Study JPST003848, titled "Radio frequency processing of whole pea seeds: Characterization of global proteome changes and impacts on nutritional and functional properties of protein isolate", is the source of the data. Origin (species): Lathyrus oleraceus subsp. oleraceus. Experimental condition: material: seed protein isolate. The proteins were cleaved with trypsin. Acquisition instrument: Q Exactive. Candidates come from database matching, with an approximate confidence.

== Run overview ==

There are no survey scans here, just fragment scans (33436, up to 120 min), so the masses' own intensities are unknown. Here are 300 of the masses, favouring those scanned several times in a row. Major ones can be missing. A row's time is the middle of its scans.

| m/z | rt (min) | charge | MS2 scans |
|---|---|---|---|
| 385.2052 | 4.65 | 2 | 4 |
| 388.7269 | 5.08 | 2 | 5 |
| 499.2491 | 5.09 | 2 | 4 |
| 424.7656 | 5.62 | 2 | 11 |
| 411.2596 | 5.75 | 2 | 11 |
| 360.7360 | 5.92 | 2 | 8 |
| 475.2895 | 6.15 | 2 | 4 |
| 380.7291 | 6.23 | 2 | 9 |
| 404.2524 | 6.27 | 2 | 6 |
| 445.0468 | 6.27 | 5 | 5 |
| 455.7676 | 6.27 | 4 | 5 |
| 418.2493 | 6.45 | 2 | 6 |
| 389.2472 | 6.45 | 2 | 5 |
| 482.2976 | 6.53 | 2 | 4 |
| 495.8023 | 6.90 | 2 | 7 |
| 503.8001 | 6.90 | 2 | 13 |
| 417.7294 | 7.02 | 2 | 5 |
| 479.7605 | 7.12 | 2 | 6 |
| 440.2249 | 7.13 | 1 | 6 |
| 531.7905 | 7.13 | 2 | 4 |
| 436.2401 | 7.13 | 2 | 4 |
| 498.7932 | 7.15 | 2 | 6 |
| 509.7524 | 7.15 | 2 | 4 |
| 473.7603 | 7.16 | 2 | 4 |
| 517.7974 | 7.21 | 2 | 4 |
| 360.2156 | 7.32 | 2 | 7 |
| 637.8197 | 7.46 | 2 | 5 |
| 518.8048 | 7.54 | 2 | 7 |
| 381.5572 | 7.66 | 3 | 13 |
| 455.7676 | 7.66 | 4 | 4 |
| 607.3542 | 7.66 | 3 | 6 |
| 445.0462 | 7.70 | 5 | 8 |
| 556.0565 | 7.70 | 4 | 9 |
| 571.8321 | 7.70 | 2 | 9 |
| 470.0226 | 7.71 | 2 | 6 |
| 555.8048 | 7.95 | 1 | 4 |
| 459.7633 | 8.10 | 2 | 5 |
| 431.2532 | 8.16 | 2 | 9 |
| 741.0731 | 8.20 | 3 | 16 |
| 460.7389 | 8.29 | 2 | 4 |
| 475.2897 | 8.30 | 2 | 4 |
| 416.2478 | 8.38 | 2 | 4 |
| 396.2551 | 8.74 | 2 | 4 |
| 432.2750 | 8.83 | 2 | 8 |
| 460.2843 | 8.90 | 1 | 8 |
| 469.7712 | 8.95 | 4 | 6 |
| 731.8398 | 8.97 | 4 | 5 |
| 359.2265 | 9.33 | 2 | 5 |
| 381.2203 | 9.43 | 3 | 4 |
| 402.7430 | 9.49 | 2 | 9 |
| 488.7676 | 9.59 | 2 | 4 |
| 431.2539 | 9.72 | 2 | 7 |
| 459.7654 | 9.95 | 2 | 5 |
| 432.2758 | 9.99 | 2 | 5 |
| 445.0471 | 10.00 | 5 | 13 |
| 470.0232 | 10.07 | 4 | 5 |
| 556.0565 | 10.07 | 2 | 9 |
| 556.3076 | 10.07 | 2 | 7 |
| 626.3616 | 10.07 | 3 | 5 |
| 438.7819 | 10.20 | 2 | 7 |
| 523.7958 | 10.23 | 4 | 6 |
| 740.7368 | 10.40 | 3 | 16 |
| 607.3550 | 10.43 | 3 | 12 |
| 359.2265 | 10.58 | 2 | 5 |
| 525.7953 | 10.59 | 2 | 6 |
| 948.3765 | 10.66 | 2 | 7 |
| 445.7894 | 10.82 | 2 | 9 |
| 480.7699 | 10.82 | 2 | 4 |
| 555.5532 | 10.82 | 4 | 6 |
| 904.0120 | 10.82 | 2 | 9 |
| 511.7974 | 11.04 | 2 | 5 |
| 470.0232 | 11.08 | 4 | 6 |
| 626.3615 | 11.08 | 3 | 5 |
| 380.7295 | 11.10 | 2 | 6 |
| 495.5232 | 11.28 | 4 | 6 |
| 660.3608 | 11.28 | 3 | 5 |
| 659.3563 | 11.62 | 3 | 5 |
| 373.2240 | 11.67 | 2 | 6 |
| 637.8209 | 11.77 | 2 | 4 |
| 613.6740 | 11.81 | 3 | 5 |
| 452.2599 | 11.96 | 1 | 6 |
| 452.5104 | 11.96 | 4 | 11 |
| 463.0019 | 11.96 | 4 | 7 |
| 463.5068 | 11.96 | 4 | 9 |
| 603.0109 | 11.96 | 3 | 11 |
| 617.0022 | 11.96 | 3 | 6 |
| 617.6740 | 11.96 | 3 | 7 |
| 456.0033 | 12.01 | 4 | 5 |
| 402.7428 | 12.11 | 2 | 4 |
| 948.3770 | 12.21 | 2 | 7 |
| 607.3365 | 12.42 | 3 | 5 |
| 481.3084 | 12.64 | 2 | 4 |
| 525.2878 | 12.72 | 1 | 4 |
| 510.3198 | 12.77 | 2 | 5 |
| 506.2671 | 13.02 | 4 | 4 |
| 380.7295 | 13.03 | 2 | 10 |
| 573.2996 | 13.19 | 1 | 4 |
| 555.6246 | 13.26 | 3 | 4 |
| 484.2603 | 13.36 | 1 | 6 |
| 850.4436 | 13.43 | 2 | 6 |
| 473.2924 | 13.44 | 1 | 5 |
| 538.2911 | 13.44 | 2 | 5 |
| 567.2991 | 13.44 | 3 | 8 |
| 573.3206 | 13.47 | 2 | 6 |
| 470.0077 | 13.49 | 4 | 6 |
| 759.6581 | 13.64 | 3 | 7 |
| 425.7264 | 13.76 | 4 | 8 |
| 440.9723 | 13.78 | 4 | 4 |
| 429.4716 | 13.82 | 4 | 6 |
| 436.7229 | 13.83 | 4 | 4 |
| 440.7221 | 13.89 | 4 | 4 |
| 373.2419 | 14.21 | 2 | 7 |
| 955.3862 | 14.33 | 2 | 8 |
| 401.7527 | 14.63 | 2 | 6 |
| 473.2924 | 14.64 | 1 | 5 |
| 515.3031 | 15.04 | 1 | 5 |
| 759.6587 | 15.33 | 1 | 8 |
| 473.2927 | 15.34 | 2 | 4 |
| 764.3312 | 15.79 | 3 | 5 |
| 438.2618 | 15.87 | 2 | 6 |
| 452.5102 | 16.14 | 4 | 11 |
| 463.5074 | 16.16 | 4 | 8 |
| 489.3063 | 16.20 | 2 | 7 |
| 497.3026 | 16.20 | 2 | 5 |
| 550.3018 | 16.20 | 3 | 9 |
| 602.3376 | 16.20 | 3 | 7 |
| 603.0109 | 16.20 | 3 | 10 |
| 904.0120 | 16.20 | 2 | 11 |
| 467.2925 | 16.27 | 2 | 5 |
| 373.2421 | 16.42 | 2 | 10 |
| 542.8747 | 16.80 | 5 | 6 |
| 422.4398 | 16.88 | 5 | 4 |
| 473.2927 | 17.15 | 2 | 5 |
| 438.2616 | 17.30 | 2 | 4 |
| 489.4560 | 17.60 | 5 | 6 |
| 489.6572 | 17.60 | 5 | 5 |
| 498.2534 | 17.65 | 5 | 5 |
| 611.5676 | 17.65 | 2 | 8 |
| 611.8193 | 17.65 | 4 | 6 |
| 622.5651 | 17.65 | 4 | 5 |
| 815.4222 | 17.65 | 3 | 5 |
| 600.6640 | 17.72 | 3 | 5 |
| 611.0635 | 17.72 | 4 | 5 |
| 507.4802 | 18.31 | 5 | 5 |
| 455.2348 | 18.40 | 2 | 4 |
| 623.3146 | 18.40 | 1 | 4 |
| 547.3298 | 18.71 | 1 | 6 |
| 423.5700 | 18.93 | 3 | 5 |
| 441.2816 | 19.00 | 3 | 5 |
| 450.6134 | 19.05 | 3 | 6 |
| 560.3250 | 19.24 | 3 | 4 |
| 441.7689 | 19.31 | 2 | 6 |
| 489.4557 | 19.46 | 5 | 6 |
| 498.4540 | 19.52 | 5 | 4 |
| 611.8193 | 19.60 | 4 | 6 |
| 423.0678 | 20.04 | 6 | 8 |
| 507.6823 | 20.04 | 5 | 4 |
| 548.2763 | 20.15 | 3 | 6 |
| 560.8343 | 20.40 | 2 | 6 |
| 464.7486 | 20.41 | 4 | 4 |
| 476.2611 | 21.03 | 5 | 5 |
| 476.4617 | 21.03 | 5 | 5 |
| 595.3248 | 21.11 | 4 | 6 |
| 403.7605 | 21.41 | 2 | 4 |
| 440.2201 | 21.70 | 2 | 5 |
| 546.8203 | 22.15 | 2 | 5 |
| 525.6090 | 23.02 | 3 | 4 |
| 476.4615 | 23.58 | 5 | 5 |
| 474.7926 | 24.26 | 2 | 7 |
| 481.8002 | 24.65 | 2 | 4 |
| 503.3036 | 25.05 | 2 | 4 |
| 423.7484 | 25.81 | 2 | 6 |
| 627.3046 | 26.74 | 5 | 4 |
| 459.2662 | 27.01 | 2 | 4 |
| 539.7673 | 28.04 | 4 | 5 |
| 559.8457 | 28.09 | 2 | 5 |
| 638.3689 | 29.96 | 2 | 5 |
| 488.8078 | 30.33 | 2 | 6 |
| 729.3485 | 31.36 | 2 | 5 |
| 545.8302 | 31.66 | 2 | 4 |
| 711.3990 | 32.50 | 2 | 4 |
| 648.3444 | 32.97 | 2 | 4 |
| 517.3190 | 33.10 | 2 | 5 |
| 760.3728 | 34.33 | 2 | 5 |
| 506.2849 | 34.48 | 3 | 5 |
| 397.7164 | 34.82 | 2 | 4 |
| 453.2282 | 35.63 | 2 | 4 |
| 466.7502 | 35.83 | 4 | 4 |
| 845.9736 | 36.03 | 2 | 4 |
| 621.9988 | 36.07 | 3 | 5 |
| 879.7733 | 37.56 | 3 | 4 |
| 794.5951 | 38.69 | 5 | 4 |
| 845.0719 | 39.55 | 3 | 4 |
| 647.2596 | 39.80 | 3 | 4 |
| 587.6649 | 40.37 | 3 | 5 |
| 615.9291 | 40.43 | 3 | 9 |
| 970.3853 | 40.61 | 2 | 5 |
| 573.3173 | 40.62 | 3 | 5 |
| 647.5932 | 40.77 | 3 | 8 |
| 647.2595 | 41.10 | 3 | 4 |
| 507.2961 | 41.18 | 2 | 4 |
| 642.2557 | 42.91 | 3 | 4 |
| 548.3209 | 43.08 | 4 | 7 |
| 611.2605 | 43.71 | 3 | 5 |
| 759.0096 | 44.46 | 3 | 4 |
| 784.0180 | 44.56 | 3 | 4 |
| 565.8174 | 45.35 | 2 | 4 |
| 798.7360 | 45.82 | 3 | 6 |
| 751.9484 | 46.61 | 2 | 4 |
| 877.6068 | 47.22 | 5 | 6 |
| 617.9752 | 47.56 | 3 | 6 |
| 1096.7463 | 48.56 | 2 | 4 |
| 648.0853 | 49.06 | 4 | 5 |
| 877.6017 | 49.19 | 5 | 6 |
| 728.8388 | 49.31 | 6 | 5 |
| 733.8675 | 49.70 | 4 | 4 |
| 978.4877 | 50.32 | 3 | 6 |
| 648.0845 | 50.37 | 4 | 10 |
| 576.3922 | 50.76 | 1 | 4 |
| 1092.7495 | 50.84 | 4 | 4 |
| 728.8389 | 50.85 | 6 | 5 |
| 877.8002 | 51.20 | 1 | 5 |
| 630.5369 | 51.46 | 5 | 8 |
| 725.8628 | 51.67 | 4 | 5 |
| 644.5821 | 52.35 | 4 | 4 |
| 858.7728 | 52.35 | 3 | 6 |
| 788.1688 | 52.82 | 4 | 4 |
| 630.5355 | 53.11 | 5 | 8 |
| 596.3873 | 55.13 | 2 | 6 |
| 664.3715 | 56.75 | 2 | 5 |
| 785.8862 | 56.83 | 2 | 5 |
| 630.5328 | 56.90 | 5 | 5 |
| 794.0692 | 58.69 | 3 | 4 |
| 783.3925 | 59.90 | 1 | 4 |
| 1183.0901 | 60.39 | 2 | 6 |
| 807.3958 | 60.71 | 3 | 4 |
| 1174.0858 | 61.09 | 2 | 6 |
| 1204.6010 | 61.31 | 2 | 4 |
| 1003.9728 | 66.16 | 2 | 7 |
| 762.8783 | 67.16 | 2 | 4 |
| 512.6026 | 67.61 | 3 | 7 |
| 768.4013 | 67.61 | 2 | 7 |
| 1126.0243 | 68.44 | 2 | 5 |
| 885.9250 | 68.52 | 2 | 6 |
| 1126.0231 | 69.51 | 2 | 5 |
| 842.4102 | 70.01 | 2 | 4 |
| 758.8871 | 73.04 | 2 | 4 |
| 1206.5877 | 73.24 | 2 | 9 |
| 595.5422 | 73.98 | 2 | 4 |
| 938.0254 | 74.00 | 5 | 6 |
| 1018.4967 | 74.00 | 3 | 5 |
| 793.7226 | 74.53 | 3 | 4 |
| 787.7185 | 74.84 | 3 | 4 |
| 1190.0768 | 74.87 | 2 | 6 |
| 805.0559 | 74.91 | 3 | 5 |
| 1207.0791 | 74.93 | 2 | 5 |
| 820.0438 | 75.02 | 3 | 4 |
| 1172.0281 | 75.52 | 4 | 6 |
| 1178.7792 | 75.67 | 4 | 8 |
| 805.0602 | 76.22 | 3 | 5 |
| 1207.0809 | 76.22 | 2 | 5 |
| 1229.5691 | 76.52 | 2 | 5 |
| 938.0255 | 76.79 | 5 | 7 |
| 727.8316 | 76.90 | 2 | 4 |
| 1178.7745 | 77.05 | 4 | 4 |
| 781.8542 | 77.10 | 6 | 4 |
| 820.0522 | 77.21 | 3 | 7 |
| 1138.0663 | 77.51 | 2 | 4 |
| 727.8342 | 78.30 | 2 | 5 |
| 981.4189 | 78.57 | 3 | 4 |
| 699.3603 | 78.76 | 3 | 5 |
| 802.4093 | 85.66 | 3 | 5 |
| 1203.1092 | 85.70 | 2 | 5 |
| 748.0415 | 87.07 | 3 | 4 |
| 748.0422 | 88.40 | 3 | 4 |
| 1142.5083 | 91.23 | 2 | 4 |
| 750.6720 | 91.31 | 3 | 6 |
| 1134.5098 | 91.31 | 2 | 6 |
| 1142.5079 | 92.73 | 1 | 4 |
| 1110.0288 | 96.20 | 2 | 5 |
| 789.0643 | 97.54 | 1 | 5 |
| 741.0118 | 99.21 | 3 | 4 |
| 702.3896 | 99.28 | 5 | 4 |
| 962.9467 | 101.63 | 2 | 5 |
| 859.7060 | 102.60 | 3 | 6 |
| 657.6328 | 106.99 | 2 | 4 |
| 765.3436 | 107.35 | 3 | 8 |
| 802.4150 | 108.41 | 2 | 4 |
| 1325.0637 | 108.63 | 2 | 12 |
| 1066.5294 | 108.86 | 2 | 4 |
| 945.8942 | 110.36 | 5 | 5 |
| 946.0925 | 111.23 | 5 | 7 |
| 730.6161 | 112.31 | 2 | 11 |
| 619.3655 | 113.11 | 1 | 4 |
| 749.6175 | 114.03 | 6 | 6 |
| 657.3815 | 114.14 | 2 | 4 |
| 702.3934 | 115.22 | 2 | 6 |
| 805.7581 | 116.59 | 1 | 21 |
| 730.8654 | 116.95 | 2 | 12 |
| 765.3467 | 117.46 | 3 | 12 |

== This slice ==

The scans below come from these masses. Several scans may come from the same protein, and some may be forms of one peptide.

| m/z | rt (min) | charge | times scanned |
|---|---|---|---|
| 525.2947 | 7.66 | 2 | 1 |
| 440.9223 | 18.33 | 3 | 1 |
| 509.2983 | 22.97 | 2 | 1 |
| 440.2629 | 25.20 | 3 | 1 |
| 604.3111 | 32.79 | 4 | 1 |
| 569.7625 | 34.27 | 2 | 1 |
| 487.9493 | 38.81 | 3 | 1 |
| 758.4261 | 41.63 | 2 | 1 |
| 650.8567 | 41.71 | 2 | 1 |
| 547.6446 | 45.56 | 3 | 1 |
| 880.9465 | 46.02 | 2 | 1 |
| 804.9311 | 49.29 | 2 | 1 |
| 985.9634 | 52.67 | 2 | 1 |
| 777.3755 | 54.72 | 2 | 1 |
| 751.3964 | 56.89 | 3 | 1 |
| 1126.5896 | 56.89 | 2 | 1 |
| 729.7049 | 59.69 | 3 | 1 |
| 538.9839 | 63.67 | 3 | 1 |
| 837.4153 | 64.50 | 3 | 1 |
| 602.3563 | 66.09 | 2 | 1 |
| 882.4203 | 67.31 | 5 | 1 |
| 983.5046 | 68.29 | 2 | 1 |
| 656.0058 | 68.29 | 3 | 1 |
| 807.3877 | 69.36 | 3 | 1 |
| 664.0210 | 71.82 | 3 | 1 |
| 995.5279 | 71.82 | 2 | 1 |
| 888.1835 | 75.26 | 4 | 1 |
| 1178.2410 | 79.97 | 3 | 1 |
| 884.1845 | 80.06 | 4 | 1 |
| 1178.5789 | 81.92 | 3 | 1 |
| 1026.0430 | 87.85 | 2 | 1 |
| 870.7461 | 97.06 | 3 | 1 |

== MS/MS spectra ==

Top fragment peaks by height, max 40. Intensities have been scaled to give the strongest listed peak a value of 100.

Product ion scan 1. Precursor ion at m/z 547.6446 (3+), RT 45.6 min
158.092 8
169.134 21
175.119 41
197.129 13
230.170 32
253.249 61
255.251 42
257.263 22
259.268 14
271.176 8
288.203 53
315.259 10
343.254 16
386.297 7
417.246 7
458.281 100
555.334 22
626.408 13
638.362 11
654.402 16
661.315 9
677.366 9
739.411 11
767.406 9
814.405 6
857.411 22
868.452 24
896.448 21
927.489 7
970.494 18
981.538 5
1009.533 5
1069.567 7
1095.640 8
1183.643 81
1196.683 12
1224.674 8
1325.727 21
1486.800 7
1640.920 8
Match: [TMT6plex]-LDPVIGRDEEIR [0.99]
Source protein: Chaperone protein ClpB1 (KIW84_041651, A0A9D4XAN9)
What each peak is:
b2 458.281
y10 1183.643
y2 288.203
y1 175.119
whole tag 230.170
b3 555.334
y7-17 857.411
PV-28 internal 169.134
y8-17 970.494
b1 343.254
b4 654.402
a4 626.408
PV internal 197.129
a9 1196.683
PVIGRD internal 638.362
a1 315.259
y5 661.315
b10^2+ 677.366
y1-17 158.092
y2-17 271.176
precursor 1640.920
b8 1095.640
b9 1224.674
y3 417.246
y9-17 1069.567

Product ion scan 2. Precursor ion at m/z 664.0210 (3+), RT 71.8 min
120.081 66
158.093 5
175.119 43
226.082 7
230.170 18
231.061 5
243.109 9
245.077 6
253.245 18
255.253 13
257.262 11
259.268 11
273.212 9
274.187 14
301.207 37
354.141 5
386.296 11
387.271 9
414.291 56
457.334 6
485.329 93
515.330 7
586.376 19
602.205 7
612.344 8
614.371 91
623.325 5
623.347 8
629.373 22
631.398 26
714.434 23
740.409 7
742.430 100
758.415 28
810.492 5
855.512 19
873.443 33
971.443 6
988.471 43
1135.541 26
Match: [TMT6plex]-ALAEQLFDDENQLVR [0.99]
Source protein: Chaperone protein ClpB1 (KIW84_041651, A0A9D4XAN9)
What each peak is:
b5 742.430
b3 485.329
b4 614.371
immonium F 120.081
b2 414.291
y1 175.119
y8 988.471
b1 301.207
y7 873.443
y6 758.415
y9 1135.541
a5 714.434
y5 629.373
b6 855.512
a4 586.376
whole tag 230.170
y2 274.187
a2 386.296
a1 273.212
NQ internal 243.109
y3 387.271
y5-17 612.344
y6-18 740.409
y4 515.330
DE internal 245.077
y8-17 971.443
a3 457.334
DD internal 231.061
y1-17 158.093

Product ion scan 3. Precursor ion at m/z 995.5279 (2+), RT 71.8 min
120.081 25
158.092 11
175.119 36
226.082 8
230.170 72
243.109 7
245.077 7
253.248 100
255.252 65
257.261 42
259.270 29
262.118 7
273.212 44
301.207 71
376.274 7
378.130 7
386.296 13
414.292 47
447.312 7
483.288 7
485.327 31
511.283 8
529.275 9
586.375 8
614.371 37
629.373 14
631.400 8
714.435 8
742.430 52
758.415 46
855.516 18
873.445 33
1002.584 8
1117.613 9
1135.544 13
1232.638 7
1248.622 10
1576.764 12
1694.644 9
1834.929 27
The same neutral mass as scan 2, in a different charge state and at about the same time. Shared peaks include that scan's b4, b5, b6, y1, y5, y6, y7 and y9.
Match: [TMT6plex]-ALAEQLFDDENQLVR [0.99]
Source protein: Chaperone protein ClpB1 (KIW84_041651, A0A9D4XAN9)
What each peak is:
whole tag 230.170
b1 301.207
b5 742.430
b2 414.292
y6 758.415
a1 273.212
b4 614.371
y1 175.119
y7 873.445
b3 485.327
immonium F 120.081
b6 855.516
y5 629.373
y9 1135.544
a2 386.296
y13 1576.764
y1-17 158.092
y10 1248.622
b8 1117.613
a4 586.375
b7 1002.584
a5 714.435
b9 1232.638
DE internal 245.077
FDD internal 378.130
NQ internal 243.109

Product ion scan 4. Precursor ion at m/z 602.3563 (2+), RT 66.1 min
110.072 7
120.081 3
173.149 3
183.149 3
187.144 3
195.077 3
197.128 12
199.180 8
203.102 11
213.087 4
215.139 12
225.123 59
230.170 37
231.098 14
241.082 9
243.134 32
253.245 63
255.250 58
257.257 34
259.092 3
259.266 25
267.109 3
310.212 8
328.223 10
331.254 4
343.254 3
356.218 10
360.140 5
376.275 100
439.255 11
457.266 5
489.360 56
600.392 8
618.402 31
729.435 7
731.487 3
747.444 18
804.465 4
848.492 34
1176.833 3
Match: [Acetyl]-SLITEEIK[TMT6plex] [0.99]
Source protein: Uncharacterized protein (KIW84_030667, A0A9D4XT07)
What each peak is:
y1 376.275
b2-18 225.123
y2 489.360
whole tag 230.170
y5 848.492
b2 243.134
y3 618.402
y4 747.444
TE internal 231.098
a2 215.139
TE-28 internal 203.102
b4-18 439.255
b3 356.218
a3 328.223
EE-18 internal 241.082
y3-18 600.392
y4-18 729.435
b4 457.266
TEE internal 360.140
TE-18 internal 213.087
EE internal 259.092

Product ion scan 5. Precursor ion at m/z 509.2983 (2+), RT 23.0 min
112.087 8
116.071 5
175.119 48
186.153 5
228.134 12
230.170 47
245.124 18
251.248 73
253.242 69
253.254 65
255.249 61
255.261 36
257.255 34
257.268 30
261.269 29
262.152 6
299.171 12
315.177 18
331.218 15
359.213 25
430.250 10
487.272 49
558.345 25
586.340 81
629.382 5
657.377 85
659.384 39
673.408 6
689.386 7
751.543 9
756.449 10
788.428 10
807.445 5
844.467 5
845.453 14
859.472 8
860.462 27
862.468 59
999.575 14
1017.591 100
Match: [TMT6plex]-EAGVAVSR [0.99]
Source protein: Chaperone protein ClpB1 (KIW84_041651, A0A9D4XAN9)
What each peak is:
precursor 1017.591
b5 657.377
b4 586.340
b3 487.272
y1 175.119
whole tag 230.170
y7 659.384
b1 359.213
a4 558.345
y2-17 245.124
a1 331.218
AGV internal 228.134
AGVA internal 299.171
b6 756.449
b2 430.250
immonium R-17 112.087
y2 262.152
a5 629.382

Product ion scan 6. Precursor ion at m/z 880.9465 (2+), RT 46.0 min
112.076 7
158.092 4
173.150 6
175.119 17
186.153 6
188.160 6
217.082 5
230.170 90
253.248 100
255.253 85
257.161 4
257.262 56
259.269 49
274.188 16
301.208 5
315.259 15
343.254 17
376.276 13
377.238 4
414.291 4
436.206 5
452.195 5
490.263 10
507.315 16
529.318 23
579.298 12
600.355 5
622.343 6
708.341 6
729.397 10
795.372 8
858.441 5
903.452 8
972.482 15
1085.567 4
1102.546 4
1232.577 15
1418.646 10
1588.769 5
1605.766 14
Match: [TMT6plex]-IADAEENLGESEVR [0.99]
Source protein: 26S proteasome regulatory subunit RPN7 (KIW84_041995, A0A9D4XE58)
What each peak is:
whole tag 230.170
b3 529.318
y1 175.119
b1 343.254
y2 274.188
b7 972.482
y11 1232.577
a1 315.259
b5 729.397
y13 1418.646
y4 490.263
y8 903.452
b6 858.441
b4 600.355
b8 1085.567
y2-17 257.161
b2 414.291
y1-17 158.092
Likely also present: [TMT6plex]-FSDESVQNDMK[TMT6plex], charge 2, m/z 879.44; its peaks: y1 376.276, y2 507.315, b3 579.298, y3 622.343, b4 708.341, b5 795.372

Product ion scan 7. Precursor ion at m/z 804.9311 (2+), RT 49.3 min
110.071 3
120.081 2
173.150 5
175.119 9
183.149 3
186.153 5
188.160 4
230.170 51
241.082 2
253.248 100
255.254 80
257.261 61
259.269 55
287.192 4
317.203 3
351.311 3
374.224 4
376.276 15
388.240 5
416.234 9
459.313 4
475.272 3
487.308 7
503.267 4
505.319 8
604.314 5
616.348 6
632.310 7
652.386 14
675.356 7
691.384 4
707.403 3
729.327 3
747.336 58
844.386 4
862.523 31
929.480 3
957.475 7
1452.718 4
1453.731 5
Match: [TMT6plex]-GESEDPIFEK[TMT6plex] [0.99]
Source protein: Leucine-rich repeat-containing N-terminal plant-type domain-containing protein (KIW84_057927, A0A9D4X4H5)
What each peak is:
b5 747.336
whole tag 230.170
y5 862.523
y1 376.276
y3 652.386
b2 416.234
y2 505.319
b4 632.310
y2-18 487.308
b7 957.475
a2 388.240
a4 604.314
b6 844.386
b1 287.192
b3 503.267
a7 929.480
a3 475.272
b5-18 729.327
immonium F 120.081

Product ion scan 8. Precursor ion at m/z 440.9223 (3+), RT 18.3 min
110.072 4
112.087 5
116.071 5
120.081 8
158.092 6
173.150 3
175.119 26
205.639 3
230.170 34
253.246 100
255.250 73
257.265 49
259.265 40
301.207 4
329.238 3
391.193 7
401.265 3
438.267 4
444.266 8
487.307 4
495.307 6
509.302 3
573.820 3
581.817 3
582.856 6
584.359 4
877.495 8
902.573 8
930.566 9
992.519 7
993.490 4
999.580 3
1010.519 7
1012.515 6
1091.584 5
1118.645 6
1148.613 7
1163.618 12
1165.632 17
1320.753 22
Match: [TMT6plex]-VDK[TMT6plex]ESER [0.99]
Source protein: Ras- protein RABC2a, variant 2 (KIW84_064690, A0A9D4WCY3)
What each peak is:
whole tag 230.170
y1 175.119
precursor 1320.753
b4 930.566
b2 444.266
a4 902.573
y5 877.495
y6 992.519
y3 391.193
y1-17 158.092
immonium R-17 112.087
b6^2+ 573.820
b1 329.238
b3^2+ 401.265
b5-18 999.580
b5^2+ 509.302

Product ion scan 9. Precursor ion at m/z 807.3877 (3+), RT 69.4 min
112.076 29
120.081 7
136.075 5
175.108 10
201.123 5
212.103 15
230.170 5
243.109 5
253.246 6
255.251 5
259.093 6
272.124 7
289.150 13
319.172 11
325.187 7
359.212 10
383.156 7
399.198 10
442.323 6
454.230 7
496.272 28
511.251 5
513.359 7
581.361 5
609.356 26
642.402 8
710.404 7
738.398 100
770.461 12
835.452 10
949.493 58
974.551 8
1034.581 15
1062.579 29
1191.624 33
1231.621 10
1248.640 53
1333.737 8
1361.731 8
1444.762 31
Match: [TMT6plex]-VLAEQFGIEEYGYEEN[Deamidated]GSR [0.70]
Source protein: Mitochondrial peripheral inner membrane protein (KIW84_051391, A0A9D4WPD0), if the peptide is right
What each peak is:
b5 770.461
y3 319.172
b4 642.402
b7 974.551
immonium F 120.081
b3 513.359
b2 442.323
immonium Y 136.075
whole tag 230.170

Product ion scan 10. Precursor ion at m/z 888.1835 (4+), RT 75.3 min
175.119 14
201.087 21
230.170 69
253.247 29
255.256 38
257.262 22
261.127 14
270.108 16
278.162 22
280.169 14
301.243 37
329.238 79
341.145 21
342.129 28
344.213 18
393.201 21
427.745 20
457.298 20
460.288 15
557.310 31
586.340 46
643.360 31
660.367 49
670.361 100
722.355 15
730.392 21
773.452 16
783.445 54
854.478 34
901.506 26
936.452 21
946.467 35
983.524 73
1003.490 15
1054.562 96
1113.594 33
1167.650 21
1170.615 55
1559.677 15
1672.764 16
Match: [TMT6plex]-NLEGSTDGNTDENLM[Oxidation]LTETVGPDQIAEVVSR [0.90]
Source protein: Chaperone protein ClpB1 (KIW84_041651, A0A9D4XAN9)
What each peak is:
whole tag 230.170
y11 1170.615
y6 660.367
b3 586.340
b7 946.467
y10 1113.594
b4 643.360
y8 901.506
PDQ internal 341.145
b5 730.392
b2 457.298
b1 344.213
GPD internal 270.108
y7 773.452
b14-17 1672.764
b8 1003.490
b13-17 1559.677
y4 460.288
y1 175.119

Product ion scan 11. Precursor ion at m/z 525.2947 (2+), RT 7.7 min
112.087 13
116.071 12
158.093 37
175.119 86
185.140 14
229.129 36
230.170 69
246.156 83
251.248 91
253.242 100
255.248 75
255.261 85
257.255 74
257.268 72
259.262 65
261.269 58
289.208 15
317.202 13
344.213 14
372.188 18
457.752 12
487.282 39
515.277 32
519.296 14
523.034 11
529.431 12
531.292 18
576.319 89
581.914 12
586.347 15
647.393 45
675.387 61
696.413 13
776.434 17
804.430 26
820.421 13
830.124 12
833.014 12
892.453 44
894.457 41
Match: [TMT6plex]-STTGVEAR [0.90]
Source protein: Uncharacterized protein (KIW84_024358, A0A9D4YLB5)
What each peak is:
b4 576.319
y1 175.119
y2 246.156
whole tag 230.170
b5 675.387
a5 647.393
y1-17 158.093
y2-17 229.129
b6 804.430
y5 531.292
a6 776.434
a1 289.208
b3 519.296
b1 317.202
immonium R-17 112.087

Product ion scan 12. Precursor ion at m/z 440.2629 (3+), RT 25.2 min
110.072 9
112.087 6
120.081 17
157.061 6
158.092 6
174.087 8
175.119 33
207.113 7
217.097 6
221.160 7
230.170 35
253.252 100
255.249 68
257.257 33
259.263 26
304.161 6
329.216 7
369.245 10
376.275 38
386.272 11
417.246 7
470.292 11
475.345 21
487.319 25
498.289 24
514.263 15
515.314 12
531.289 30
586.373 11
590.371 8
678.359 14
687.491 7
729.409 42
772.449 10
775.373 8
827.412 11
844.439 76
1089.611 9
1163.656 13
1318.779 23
Match: [TMT6plex]-REVDDVK[TMT6plex] [0.99]
Source protein: Coatomer subunit alpha (KIW84_064712, A0A9D4WCI4)
What each peak is:
b5 844.439
b4 729.409
y1 376.275
whole tag 230.170
a2 487.319
b2-17 498.289
precursor 1318.779
y2 475.345
b2 515.314
b5-17 827.412
b1 386.272
y3 590.371
immonium R-17 112.087

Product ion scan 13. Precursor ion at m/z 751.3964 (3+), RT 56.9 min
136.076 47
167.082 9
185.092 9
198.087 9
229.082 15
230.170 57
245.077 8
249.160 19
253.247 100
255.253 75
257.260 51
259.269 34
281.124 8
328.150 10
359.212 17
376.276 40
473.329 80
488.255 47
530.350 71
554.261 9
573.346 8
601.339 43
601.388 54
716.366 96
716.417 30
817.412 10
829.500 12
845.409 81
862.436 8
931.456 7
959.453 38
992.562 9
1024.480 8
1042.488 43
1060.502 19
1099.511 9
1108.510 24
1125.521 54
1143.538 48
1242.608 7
Match: [TMT6plex]-EEIDENTTVYIDAGPK[TMT6plex] [0.99]
Source protein: Chaperone protein ClpB1 (KIW84_041651, A0A9D4XAN9)
What each peak is:
b4 716.366
b5 845.409
y2 473.329
y3 530.350
whole tag 230.170
y4 601.388
b8-18 1143.538
b2 488.255
immonium Y 136.076
b3 601.339
b7-18 1042.488
y1 376.276
b6 959.453
y5 716.417
b7 1060.502
b1 359.212
y6 829.500
y13-18^2+ 817.412
y7 992.562
DE internal 245.077
a3 573.346
b9-18 1242.608
a6 931.456

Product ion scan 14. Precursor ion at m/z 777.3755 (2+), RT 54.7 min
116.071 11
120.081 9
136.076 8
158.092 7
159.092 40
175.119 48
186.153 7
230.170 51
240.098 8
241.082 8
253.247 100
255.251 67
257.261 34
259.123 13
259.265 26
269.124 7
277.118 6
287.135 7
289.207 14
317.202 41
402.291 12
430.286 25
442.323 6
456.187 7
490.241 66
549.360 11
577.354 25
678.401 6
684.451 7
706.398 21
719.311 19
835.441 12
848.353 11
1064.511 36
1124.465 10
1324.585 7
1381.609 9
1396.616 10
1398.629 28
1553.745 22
Match: [TMT6plex]-SLFEEGGDWER [0.99]
Source protein: 26S proteasome regulatory subunit RPN7 (KIW84_041995, A0A9D4XE58)
What each peak is:
y3 490.241
whole tag 230.170
y1 175.119
b1 317.202
immonium W 159.092
b8 1064.511
b2 430.286
b3 577.354
precursor 1553.745
b4 706.398
y6 719.311
a1 289.207
b5 835.441
a2 402.291
y7 848.353
a3 549.360
y9 1124.465
immonium F 120.081
y1-17 158.092
y2-17 287.135
a4 678.401
FE internal 277.118

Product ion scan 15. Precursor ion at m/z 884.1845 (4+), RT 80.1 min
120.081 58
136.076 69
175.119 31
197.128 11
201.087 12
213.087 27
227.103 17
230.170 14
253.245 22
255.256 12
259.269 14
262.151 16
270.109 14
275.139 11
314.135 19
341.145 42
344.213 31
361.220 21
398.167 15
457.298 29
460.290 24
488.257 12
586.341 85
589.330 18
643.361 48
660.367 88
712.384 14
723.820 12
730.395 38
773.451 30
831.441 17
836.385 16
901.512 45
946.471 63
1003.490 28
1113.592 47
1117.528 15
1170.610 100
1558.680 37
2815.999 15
Relative to scan 10, this peptide measures about 16.00 Da lighter. Shared peaks include scan 10's b8, y1, y4, y6, y7, y8, y10 and y11.
Match: [TMT6plex]-NLEGSTDGNTDENLMLTETVGPDQIAEVVSR [0.99]
Source protein: Chaperone protein ClpB1 (KIW84_041651, A0A9D4XAN9)
What each peak is:
y11 1170.610
y6 660.367
b3 586.341
b7 946.471
b4 643.361
y10 1113.592
y8 901.512
PDQ internal 341.145
b5 730.395
b13-18 1558.680
y1 175.119
b1 344.213
y7 773.451
b2 457.298
b8 1003.490
PD internal 213.087
y4 460.290
y3 361.220
y5 589.330
b6 831.441
y2 262.151
GPDQ internal 398.167
b9 1117.528
GPD internal 270.109
whole tag 230.170
b5-18 712.384
AE internal 201.087

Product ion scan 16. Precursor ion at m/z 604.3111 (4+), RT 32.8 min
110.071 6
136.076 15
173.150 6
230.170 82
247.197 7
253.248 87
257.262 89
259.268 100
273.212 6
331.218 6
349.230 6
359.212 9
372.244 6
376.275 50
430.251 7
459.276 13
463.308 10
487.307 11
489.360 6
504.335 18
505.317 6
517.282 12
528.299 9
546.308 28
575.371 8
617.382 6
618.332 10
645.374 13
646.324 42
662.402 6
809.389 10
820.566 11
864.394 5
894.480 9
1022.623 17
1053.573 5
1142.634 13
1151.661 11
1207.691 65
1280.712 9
Match: [TMT6plex]-AASSVEDDEEESDK[TMT6plex]SK[TMT6plex] at M+1 [0.99]
Source protein: HMG box domain-containing protein (KIW84_034208, A0A9D4Y281)
What each peak is:
whole tag 230.170
y1 376.275
b4 546.308
y5 1022.623
b3 459.276
b5 645.374
y3 820.566
y6 1151.661
y2 463.308
b4-18 528.299
y7 1280.712
a1 273.212
a5 617.382
b2 372.244

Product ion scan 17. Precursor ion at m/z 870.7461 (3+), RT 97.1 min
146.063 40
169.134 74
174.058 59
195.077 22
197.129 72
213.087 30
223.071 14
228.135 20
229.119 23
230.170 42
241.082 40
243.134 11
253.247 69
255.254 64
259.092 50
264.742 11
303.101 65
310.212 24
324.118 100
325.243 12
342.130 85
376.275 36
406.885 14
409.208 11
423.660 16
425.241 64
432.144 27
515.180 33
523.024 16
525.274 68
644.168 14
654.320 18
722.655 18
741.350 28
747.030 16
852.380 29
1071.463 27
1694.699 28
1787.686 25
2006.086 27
Match: [+42.0106]-MEETIPVIDLENLSDQSEC[+45.9877]K[+229.1629] [0.90]
Source protein: 2-oxoglutarate-dependent dioxygenase DAO (KIW84_024258, A0A9D4YF78)
What each peak is:
y2 525.274
b2 303.101
PVID internal 425.241
b1 174.058
whole tag 230.170
a1 146.063
y1 376.275
b4-18 515.180
y5-17 852.380
y4 741.350
b3 432.144
y7 1071.463
IPV internal 310.212
y3 654.320

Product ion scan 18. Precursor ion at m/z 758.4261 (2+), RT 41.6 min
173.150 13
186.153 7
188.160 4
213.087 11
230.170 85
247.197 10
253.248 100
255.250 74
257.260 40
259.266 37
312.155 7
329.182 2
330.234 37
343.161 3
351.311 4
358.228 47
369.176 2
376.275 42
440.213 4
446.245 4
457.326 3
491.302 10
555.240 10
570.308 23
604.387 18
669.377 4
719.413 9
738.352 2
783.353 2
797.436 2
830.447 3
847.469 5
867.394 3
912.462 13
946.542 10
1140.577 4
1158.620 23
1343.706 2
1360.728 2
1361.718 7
Match: [TMT6plex]-QPDVQDIDK[TMT6plex] [0.99]
Source protein: 26S proteasome regulatory subunit RPN7 (KIW84_041995, A0A9D4XE58)
What each peak is:
whole tag 230.170
b1 358.228
y1 376.275
a1 330.234
y8 1158.620
b3 570.308
y3 604.387
b6 912.462
y6 946.542
y2 491.302
PDVQD internal 555.240
y4 719.413
PDV internal 312.155
y5 847.469
b4 669.377
b8 1140.577
PDVQ internal 440.213
y5-17 830.447
DVQ internal 343.161
b5 797.436

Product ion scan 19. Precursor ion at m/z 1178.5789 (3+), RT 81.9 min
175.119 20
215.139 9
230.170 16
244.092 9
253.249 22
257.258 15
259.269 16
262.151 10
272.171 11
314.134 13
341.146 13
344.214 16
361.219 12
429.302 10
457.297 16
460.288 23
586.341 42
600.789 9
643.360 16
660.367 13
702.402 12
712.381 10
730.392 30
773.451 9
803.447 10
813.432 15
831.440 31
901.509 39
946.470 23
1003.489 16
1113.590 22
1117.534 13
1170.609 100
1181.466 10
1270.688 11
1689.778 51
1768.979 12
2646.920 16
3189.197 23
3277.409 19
Same neutral mass as scan 15, at another charge, but 2 min later. Recurring here: that scan's y2, y3, y4, y6, y7, y8, y10 and y11.
Match: [TMT6plex]-NLEGSTDGNTDENLMLTETVGPDQIAEVVSR [0.99]
Source protein: Chaperone protein ClpB1 (KIW84_041651, A0A9D4XAN9)
What each peak is:
y11 1170.609
b14 1689.778
b3 586.341
y8 901.509
b6 831.440
b5 730.392
y4 460.288
b7 946.470
y10 1113.590
y1 175.119
b4 643.360
b2 457.297
whole tag 230.170
b8 1003.489
b1 344.214
b6-18 813.432
b9 1117.534
y6 660.367
PDQ internal 341.146
y3 361.219
a5 702.402
a2 429.302
a6 803.447
y2 262.151
b5-18 712.381
LT internal 215.139
EN internal 244.092
y7 773.451

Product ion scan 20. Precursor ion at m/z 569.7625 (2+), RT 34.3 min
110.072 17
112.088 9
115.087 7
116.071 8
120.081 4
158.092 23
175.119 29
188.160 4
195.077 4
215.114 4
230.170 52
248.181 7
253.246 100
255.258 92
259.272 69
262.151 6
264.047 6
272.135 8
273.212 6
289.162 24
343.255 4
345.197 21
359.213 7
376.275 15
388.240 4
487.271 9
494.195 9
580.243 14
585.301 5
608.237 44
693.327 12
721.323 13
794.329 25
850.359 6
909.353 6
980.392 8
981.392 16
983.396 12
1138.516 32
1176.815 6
Match: [+229.1629]-DC[+45.9877]NIEGGR [0.90]
Source protein: Uncharacterized protein (KIW84_043047, A0A9D4XEL4)
What each peak is:
whole tag 230.170
b3 608.237
precursor 1138.516
y1 175.119
y7 794.329
y3 289.162
y1-17 158.092
b1 345.197
a3 580.243
b4 721.323
a4 693.327
b2 494.195
immonium R-17 112.088
y3-17 272.135
b5 850.359
y2-17 215.114

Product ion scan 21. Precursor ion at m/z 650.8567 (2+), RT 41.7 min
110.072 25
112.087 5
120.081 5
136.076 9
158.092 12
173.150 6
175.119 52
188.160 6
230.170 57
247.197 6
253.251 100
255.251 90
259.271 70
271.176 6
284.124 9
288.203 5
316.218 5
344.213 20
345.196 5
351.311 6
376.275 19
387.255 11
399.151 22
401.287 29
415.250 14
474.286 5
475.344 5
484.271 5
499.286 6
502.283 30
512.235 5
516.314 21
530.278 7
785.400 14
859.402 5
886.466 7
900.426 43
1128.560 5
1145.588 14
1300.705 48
Match: [TMT6plex]-NASPADDILR [0.99]
Source protein: Coatomer subunit alpha (KIW84_064712, A0A9D4WCI4)
What each peak is:
whole tag 230.170
y1 175.119
precursor 1300.705
b7 900.426
b3 502.283
y3 401.287
PADD internal 399.151
y4 516.314
b1 344.213
b6 785.400
b2 415.250
y1-17 158.092
a2 387.255
PAD internal 284.124
y8 886.466
y2-17 271.176
y4-17 499.286
b3-18 484.271
PADDI internal 512.235
a1 316.218
y2 288.203
a3 474.286
immonium R-17 112.087

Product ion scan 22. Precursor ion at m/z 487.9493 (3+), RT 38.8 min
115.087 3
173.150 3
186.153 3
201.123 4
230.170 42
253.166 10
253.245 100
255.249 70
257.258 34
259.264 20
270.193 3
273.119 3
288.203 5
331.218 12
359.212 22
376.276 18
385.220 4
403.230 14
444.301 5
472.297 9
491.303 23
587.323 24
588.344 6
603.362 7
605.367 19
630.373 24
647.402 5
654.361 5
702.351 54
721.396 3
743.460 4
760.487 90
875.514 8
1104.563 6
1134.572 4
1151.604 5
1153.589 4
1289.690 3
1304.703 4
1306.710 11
Match: [TMT6plex]-ELDDLRDK[TMT6plex] [0.99]
Source protein: Chaperone protein ClpB1 (KIW84_041651, A0A9D4XAN9)
What each peak is:
y4 760.487
b4 702.351
whole tag 230.170
b3 587.323
y3-17 630.373
y2 491.303
b1 359.212
y1 376.276
a1 331.218
b2 472.297
y5 875.514
y3 647.402
a2 444.301
y4-17 743.460
DLR internal 385.220
LR internal 270.193

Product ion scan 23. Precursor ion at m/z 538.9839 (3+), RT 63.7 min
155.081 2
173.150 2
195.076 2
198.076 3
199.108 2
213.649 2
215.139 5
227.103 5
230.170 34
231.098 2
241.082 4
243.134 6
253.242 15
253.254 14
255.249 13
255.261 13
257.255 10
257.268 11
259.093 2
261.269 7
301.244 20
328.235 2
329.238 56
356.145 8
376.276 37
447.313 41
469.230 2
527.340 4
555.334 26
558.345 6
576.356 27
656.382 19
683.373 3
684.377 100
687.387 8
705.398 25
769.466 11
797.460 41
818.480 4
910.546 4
Match: [TMT6plex]-VPEELLEEAK[TMT6plex] [0.99]
Source protein: Proteasome subunit alpha type (KIW84_012258, A0A9D5BHA0)
What each peak is:
b4 684.377
b1 329.238
b5 797.460
y2 447.313
y1 376.276
whole tag 230.170
y3 576.356
b3 555.334
y4 705.398
a1 301.244
a4 656.382
a5 769.466
y4-18 687.387
PEE internal 356.145
y3-18 558.345
EL internal 243.134
PE internal 227.103
EL-28 internal 215.139
y5 818.480
a3 527.340
EE-18 internal 241.082
b6 910.546
EE internal 259.093
EE-28 internal 231.098
PEEL internal 469.230
PE-28 internal 199.108

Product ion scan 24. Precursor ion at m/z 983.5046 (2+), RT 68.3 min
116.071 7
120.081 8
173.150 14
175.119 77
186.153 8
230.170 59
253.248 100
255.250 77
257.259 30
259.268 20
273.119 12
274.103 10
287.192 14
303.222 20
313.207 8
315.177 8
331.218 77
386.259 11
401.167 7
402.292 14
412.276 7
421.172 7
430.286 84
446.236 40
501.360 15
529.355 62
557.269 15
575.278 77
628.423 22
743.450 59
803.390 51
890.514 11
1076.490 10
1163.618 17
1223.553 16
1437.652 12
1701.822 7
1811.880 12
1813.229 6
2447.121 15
Match: [TMT6plex]-TVVVDFTGDLDEGVDR [0.99]
Source protein: Very-long-chain 3-oxoacyl-CoA reductase 1 (KIW84_052811, A0A9D4WR45)
What each peak is:
b2 430.286
y1 175.119
b1 331.218
y5 575.278
b3 529.355
whole tag 230.170
b5 743.450
y7 803.390
y4 446.236
b4 628.423
a1 303.222
b9 1163.618
y11 1223.553
y5-18 557.269
a3 501.360
a2 402.292
y2-17 273.119
y13 1437.652
b6 890.514
TGD internal 274.103
y10 1076.490
immonium F 120.081
DFTG internal 421.172
b2-18 412.276
GDLD internal 401.167

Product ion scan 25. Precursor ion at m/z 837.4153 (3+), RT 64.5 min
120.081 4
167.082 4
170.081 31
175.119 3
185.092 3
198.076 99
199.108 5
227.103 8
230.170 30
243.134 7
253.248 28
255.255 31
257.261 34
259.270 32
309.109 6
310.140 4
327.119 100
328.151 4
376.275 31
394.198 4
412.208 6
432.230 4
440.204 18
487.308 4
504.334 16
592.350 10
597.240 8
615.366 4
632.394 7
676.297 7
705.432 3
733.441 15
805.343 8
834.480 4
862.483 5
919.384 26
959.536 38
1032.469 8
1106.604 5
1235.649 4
Match: [TMT6plex]-SDEDENLPSMESLEISEK[TMT6plex] [0.99]
Source protein: Autophagy-related protein 3 (KIW84_074803, A0A9D4ZXB5)
What each peak is:
y1 376.275
whole tag 230.170
b6 919.384
y3 592.350
b7 1032.469
b5 805.343
b4 676.297
y2-18 487.308
y5 834.480
b2 432.230
y4 705.432

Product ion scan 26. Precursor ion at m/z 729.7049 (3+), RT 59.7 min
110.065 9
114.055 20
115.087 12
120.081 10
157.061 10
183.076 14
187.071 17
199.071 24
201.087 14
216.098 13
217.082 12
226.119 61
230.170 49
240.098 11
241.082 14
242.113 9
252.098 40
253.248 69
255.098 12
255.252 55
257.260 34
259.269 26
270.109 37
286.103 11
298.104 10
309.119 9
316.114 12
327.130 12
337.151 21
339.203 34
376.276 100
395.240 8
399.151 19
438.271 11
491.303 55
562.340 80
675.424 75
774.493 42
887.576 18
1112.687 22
Match: [Acetyl]-ASSEGEESQQPQLVLADK[TMT6plex] [0.99]
Source protein: 26S proteasome regulatory subunit RPN7 (KIW84_041995, A0A9D4XE58)
What each peak is:
y1 376.276
y3 562.340
y4 675.424
QP internal 226.119
y2 491.303
whole tag 230.170
y5 774.493
b3-18 270.109
PQL internal 339.203
SE-18 internal 199.071
y8 1112.687
b1 114.055
b4-18 399.151
y6 887.576
EG internal 187.071
b2-18 183.076
b2 201.087
SQ internal 216.098
SE internal 217.082
EGE internal 316.114
PQLV internal 438.271
EGE-18 internal 298.104

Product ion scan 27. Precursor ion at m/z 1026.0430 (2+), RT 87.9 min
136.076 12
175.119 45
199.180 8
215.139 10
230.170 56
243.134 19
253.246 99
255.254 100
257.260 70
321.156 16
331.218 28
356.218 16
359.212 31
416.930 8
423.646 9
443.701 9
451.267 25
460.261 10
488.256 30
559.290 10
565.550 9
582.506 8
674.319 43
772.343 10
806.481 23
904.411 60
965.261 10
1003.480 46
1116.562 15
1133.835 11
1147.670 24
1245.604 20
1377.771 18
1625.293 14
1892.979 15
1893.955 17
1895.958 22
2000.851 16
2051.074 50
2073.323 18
Match: [TMT6plex]-EEADTEVLEILELYR [0.99]
Source protein: proline--tRNA ligase (KIW84_030807, A0A9D4XU55)
What each peak is:
b6 904.411
whole tag 230.170
precursor 2051.074
b7 1003.480
y1 175.119
b4 674.319
b1 359.212
b2 488.256
a1 331.218
y3 451.267
y9 1147.670
y6 806.481
b9 1245.604
LE internal 243.134
y11 1377.771
LEI internal 356.218
y2-17 321.156
b8 1116.562
immonium Y 136.076
LE-28 internal 215.139
a2 460.261
b3 559.290

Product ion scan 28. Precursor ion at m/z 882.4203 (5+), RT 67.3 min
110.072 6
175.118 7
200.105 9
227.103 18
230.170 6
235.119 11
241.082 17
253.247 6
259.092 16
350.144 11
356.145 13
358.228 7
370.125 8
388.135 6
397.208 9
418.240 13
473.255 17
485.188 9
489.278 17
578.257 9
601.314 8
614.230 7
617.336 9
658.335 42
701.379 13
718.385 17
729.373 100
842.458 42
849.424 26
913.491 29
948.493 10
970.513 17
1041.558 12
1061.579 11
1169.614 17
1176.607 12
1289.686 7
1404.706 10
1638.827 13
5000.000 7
Match: [TMT6plex]-QDQGAIAGAQPEEEEEEVDETGVEPHDIDLVMTQAGVSR [0.99]
Source protein: NAC-A/B domain-containing protein (KIW84_052230, A0A9D5AEM8)
What each peak is:
b5 729.373
b6 842.458
b4 658.335
b7 913.491
y8 849.424
PE internal 227.103
y7 718.385
b8 970.513
EE-18 internal 241.082
b10 1169.614
y5 489.278
b2 473.255
EE internal 259.092
y15 1638.827
PEE internal 356.145
a5 701.379
y4 418.240
b9 1041.558
y11 1176.607
PHD internal 350.144
PH internal 235.119
y10 1061.579
y9 948.493
y13 1404.706
y6 617.336
PHDID internal 578.257
PEEE internal 485.188
AQ internal 200.105
EEE-18 internal 370.125
b3 601.314
y12 1289.686
PEEEE internal 614.230
y1 175.118
b1 358.228
whole tag 230.170
immonium H 110.072
EEE internal 388.135

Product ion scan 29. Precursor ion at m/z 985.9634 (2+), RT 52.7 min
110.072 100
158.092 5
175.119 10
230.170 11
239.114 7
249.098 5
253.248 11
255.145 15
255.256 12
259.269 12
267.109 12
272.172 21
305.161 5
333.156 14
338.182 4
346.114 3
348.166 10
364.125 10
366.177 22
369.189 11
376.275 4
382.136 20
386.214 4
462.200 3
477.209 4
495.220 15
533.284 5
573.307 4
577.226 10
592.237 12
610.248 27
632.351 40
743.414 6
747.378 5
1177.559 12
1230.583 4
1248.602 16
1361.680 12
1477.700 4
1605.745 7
Match: none found

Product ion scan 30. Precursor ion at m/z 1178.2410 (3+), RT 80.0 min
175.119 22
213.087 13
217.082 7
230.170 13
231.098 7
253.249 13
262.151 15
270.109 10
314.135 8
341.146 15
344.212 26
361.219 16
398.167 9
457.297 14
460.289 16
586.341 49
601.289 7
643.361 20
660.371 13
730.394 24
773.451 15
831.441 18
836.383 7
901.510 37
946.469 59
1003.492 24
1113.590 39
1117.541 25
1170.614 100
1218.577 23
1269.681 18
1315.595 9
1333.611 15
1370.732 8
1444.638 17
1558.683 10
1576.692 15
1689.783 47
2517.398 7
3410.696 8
Match: [TMT6plex]-NLEGSTNGNTDENLMLTETVGPDQIAEVVSR [0.90]
Source protein: a variant or close relative of Chaperone protein ClpB1 (KIW84_041651, A0A9D4XAN9)
What each peak is:
y11 1170.614
b3 586.341
y10 1113.590
y8 901.510
b1 344.212
b5 730.394
y1 175.119
b4 643.361
b6 831.441
y12 1269.681
b12-17 1444.638
y3 361.219
y4 460.289
y7 773.451
PDQ internal 341.146
y2 262.151
b2 457.297
whole tag 230.170
y6 660.371
PD internal 213.087
GPD internal 270.109
b13-17 1558.683
b11-17 1315.595
GPDQ internal 398.167
y13 1370.732
TE internal 231.098
TD internal 217.082

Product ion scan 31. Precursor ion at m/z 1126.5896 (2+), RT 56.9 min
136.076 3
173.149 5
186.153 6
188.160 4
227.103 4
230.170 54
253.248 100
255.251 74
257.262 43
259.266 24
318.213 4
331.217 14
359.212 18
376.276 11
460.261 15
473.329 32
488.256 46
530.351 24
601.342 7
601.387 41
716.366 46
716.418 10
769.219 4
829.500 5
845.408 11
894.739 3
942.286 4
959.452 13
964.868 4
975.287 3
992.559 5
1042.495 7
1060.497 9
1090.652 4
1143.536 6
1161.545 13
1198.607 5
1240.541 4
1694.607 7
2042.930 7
The same neutral mass as scan 13, in a different charge state and at about the same time. Recurring here: that scan's b7, y1, y2, y3, y4, y5, y6 and y7.
Match: [TMT6plex]-EEIDENTTVYIDAGPK[TMT6plex] [0.99]
Source protein: Chaperone protein ClpB1 (KIW84_041651, A0A9D4XAN9)
What each peak is:
whole tag 230.170
b2 488.256
b4 716.366
y4 601.387
y2 473.329
y3 530.351
b1 359.212
a2 460.261
a1 331.217
b8 1161.545
b6 959.452
y1 376.276
b5 845.408
y5 716.418
b7 1060.497
b7-18 1042.495
b3 601.342
b8-18 1143.536
y7 992.559
y6 829.500
immonium Y 136.076

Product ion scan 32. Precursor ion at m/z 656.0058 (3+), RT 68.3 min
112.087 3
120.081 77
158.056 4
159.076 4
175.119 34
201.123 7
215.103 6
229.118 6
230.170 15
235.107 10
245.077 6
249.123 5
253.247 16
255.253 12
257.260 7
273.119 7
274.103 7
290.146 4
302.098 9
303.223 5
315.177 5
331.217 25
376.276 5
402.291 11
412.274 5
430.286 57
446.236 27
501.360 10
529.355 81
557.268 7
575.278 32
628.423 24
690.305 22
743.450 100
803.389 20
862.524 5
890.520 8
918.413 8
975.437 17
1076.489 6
Same neutral mass as scan 24, at another charge and at about the same time. Recurring here: scan 24's b4, b5, b6, y1, y4, y5, y7 and y10.
Match: [TMT6plex]-TVVVDFTGDLDEGVDR [0.99]
Source protein: Very-long-chain 3-oxoacyl-CoA reductase 1 (KIW84_052811, A0A9D4WR45)
What each peak is:
b5 743.450
b3 529.355
immonium F 120.081
b2 430.286
y1 175.119
y5 575.278
y4 446.236
b1 331.217
b4 628.423
y6 690.305
y7 803.389
y9 975.437
whole tag 230.170
a2 402.291
a3 501.360
DEG internal 302.098
b6 890.520
y8 918.413
TGD internal 274.103
DL-28 internal 201.123
y2-17 273.119
y5-18 557.268
y10 1076.489
DE internal 245.077
DL internal 229.118
VD internal 215.103
FT internal 249.123
a6 862.524
a1 303.223
b2-18 412.274
y2 290.146
TG internal 159.076
immonium R-17 112.087

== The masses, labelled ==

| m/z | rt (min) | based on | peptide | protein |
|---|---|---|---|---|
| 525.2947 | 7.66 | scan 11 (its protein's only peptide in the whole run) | [TMT6plex]-STTGVEAR | Uncharacterized protein (A0A9D4YLB5) (rests on one peptide) |
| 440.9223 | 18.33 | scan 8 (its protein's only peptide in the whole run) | [TMT6plex]-VDK[TMT6plex]ESER | Ras- protein RABC2a, variant 2 (A0A9D4WCY3) (rests on one peptide) |
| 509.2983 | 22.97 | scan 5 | [TMT6plex]-EAGVAVSR | Chaperone protein ClpB1 (A0A9D4XAN9) |
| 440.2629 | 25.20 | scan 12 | [TMT6plex]-REVDDVK[TMT6plex] | Coatomer subunit alpha (A0A9D4WCI4) |
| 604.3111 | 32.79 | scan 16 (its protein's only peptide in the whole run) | [TMT6plex]-AASSVEDDEEESDK[TMT6plex]SK[TMT6plex] at M+1 | HMG box domain-containing protein (A0A9D4Y281) (rests on one peptide) |
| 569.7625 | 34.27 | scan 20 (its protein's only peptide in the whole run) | [+229.1629]-DC[+45.9877]NIEGGR | Uncharacterized protein (A0A9D4XEL4) (rests on one peptide) |
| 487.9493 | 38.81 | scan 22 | [TMT6plex]-ELDDLRDK[TMT6plex] | Chaperone protein ClpB1 (A0A9D4XAN9) |
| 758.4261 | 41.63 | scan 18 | [TMT6plex]-QPDVQDIDK[TMT6plex] | 26S proteasome regulatory subunit RPN7 (A0A9D4XE58) |
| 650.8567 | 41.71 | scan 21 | [TMT6plex]-NASPADDILR | Coatomer subunit alpha (A0A9D4WCI4) |
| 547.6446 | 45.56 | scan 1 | [TMT6plex]-LDPVIGRDEEIR | Chaperone protein ClpB1 (A0A9D4XAN9) |
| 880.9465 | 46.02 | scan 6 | [TMT6plex]-IADAEENLGESEVR | 26S proteasome regulatory subunit RPN7 (A0A9D4XE58) |
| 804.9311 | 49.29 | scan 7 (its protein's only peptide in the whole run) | [TMT6plex]-GESEDPIFEK[TMT6plex] | Leucine-rich repeat-containing N-terminal plant-type domain-containing protein (A0A9D4X4H5) (rests on one peptide) |
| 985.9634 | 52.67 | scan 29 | unknown | - |
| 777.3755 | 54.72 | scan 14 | [TMT6plex]-SLFEEGGDWER | 26S proteasome regulatory subunit RPN7 (A0A9D4XE58) |
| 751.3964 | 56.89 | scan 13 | [TMT6plex]-EEIDENTTVYIDAGPK[TMT6plex] | Chaperone protein ClpB1 (A0A9D4XAN9) |
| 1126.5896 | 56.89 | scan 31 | [TMT6plex]-EEIDENTTVYIDAGPK[TMT6plex] | Chaperone protein ClpB1 (A0A9D4XAN9) |
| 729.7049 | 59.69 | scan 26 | [Acetyl]-ASSEGEESQQPQLVLADK[TMT6plex] | 26S proteasome regulatory subunit RPN7 (A0A9D4XE58) |
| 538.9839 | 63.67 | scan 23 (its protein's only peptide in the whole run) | [TMT6plex]-VPEELLEEAK[TMT6plex] | Proteasome subunit alpha type (A0A9D5BHA0) (rests on one peptide) |
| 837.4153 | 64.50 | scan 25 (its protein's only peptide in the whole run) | [TMT6plex]-SDEDENLPSMESLEISEK[TMT6plex] | Autophagy-related protein 3 (A0A9D4ZXB5) (rests on one peptide) |
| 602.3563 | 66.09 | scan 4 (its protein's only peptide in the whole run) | [Acetyl]-SLITEEIK[TMT6plex] | Uncharacterized protein (A0A9D4XT07) (rests on one peptide) |
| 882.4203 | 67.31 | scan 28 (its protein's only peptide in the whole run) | [TMT6plex]-QDQGAIAGAQPEEEEEEVDETGVEPHDIDLVMTQAGVSR | NAC-A/B domain-containing protein (A0A9D5AEM8) (rests on one peptide) |
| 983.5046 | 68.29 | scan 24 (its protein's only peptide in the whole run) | [TMT6plex]-TVVVDFTGDLDEGVDR | Very-long-chain 3-oxoacyl-CoA reductase 1 (A0A9D4WR45) (rests on one peptide) |
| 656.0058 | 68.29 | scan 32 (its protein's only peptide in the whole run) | [TMT6plex]-TVVVDFTGDLDEGVDR | Very-long-chain 3-oxoacyl-CoA reductase 1 (A0A9D4WR45) (rests on one peptide) |
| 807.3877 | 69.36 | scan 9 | [TMT6plex]-VLAEQFGIEEYGYEEN[Deamidated]GSR (uncertain) | Mitochondrial peripheral inner membrane protein (A0A9D4WPD0), if the peptide is right |
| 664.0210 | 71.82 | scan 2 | [TMT6plex]-ALAEQLFDDENQLVR | Chaperone protein ClpB1 (A0A9D4XAN9) |
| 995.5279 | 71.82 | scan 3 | [TMT6plex]-ALAEQLFDDENQLVR | Chaperone protein ClpB1 (A0A9D4XAN9) |
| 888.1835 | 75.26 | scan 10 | [TMT6plex]-NLEGSTDGNTDENLM[Oxidation]LTETVGPDQIAEVVSR | Chaperone protein ClpB1 (A0A9D4XAN9) |
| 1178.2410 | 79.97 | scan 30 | [TMT6plex]-NLEGSTNGNTDENLMLTETVGPDQIAEVVSR | a variant or close relative of Chaperone protein ClpB1 (A0A9D4XAN9) |
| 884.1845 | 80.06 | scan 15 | [TMT6plex]-NLEGSTDGNTDENLMLTETVGPDQIAEVVSR | Chaperone protein ClpB1 (A0A9D4XAN9) |
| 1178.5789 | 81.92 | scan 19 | [TMT6plex]-NLEGSTDGNTDENLMLTETVGPDQIAEVVSR | Chaperone protein ClpB1 (A0A9D4XAN9) |
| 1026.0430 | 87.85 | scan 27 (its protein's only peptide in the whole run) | [TMT6plex]-EEADTEVLEILELYR | proline--tRNA ligase (A0A9D4XU55) (rests on one peptide) |
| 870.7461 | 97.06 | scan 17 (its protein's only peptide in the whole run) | [+42.0106]-MEETIPVIDLENLSDQSEC[+45.9877]K[+229.1629] | 2-oxoglutarate-dependent dioxygenase DAO (A0A9D4YF78) (rests on one peptide) |

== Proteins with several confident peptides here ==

- Scans 1, 2, 3, 5, 10, 13, 15, 19, 22, 30 and 31: 7 peptides of Chaperone protein ClpB1 (KIW84_041651, A0A9D4XAN9) or of its close relatives.
- Scans 6, 14, 18 and 26: 4 peptides of 26S proteasome regulatory subunit RPN7 (KIW84_041995, A0A9D4XE58). These scans cover residues 2-19, 25-33, 87-100 and 165-175 of its 388 residues.
- Scans 12 and 21: 2 peptides of Coatomer subunit alpha (KIW84_064712, A0A9D4WCI4). These scans cover residues 171-180 and 1042-1048 of its 1218 residues.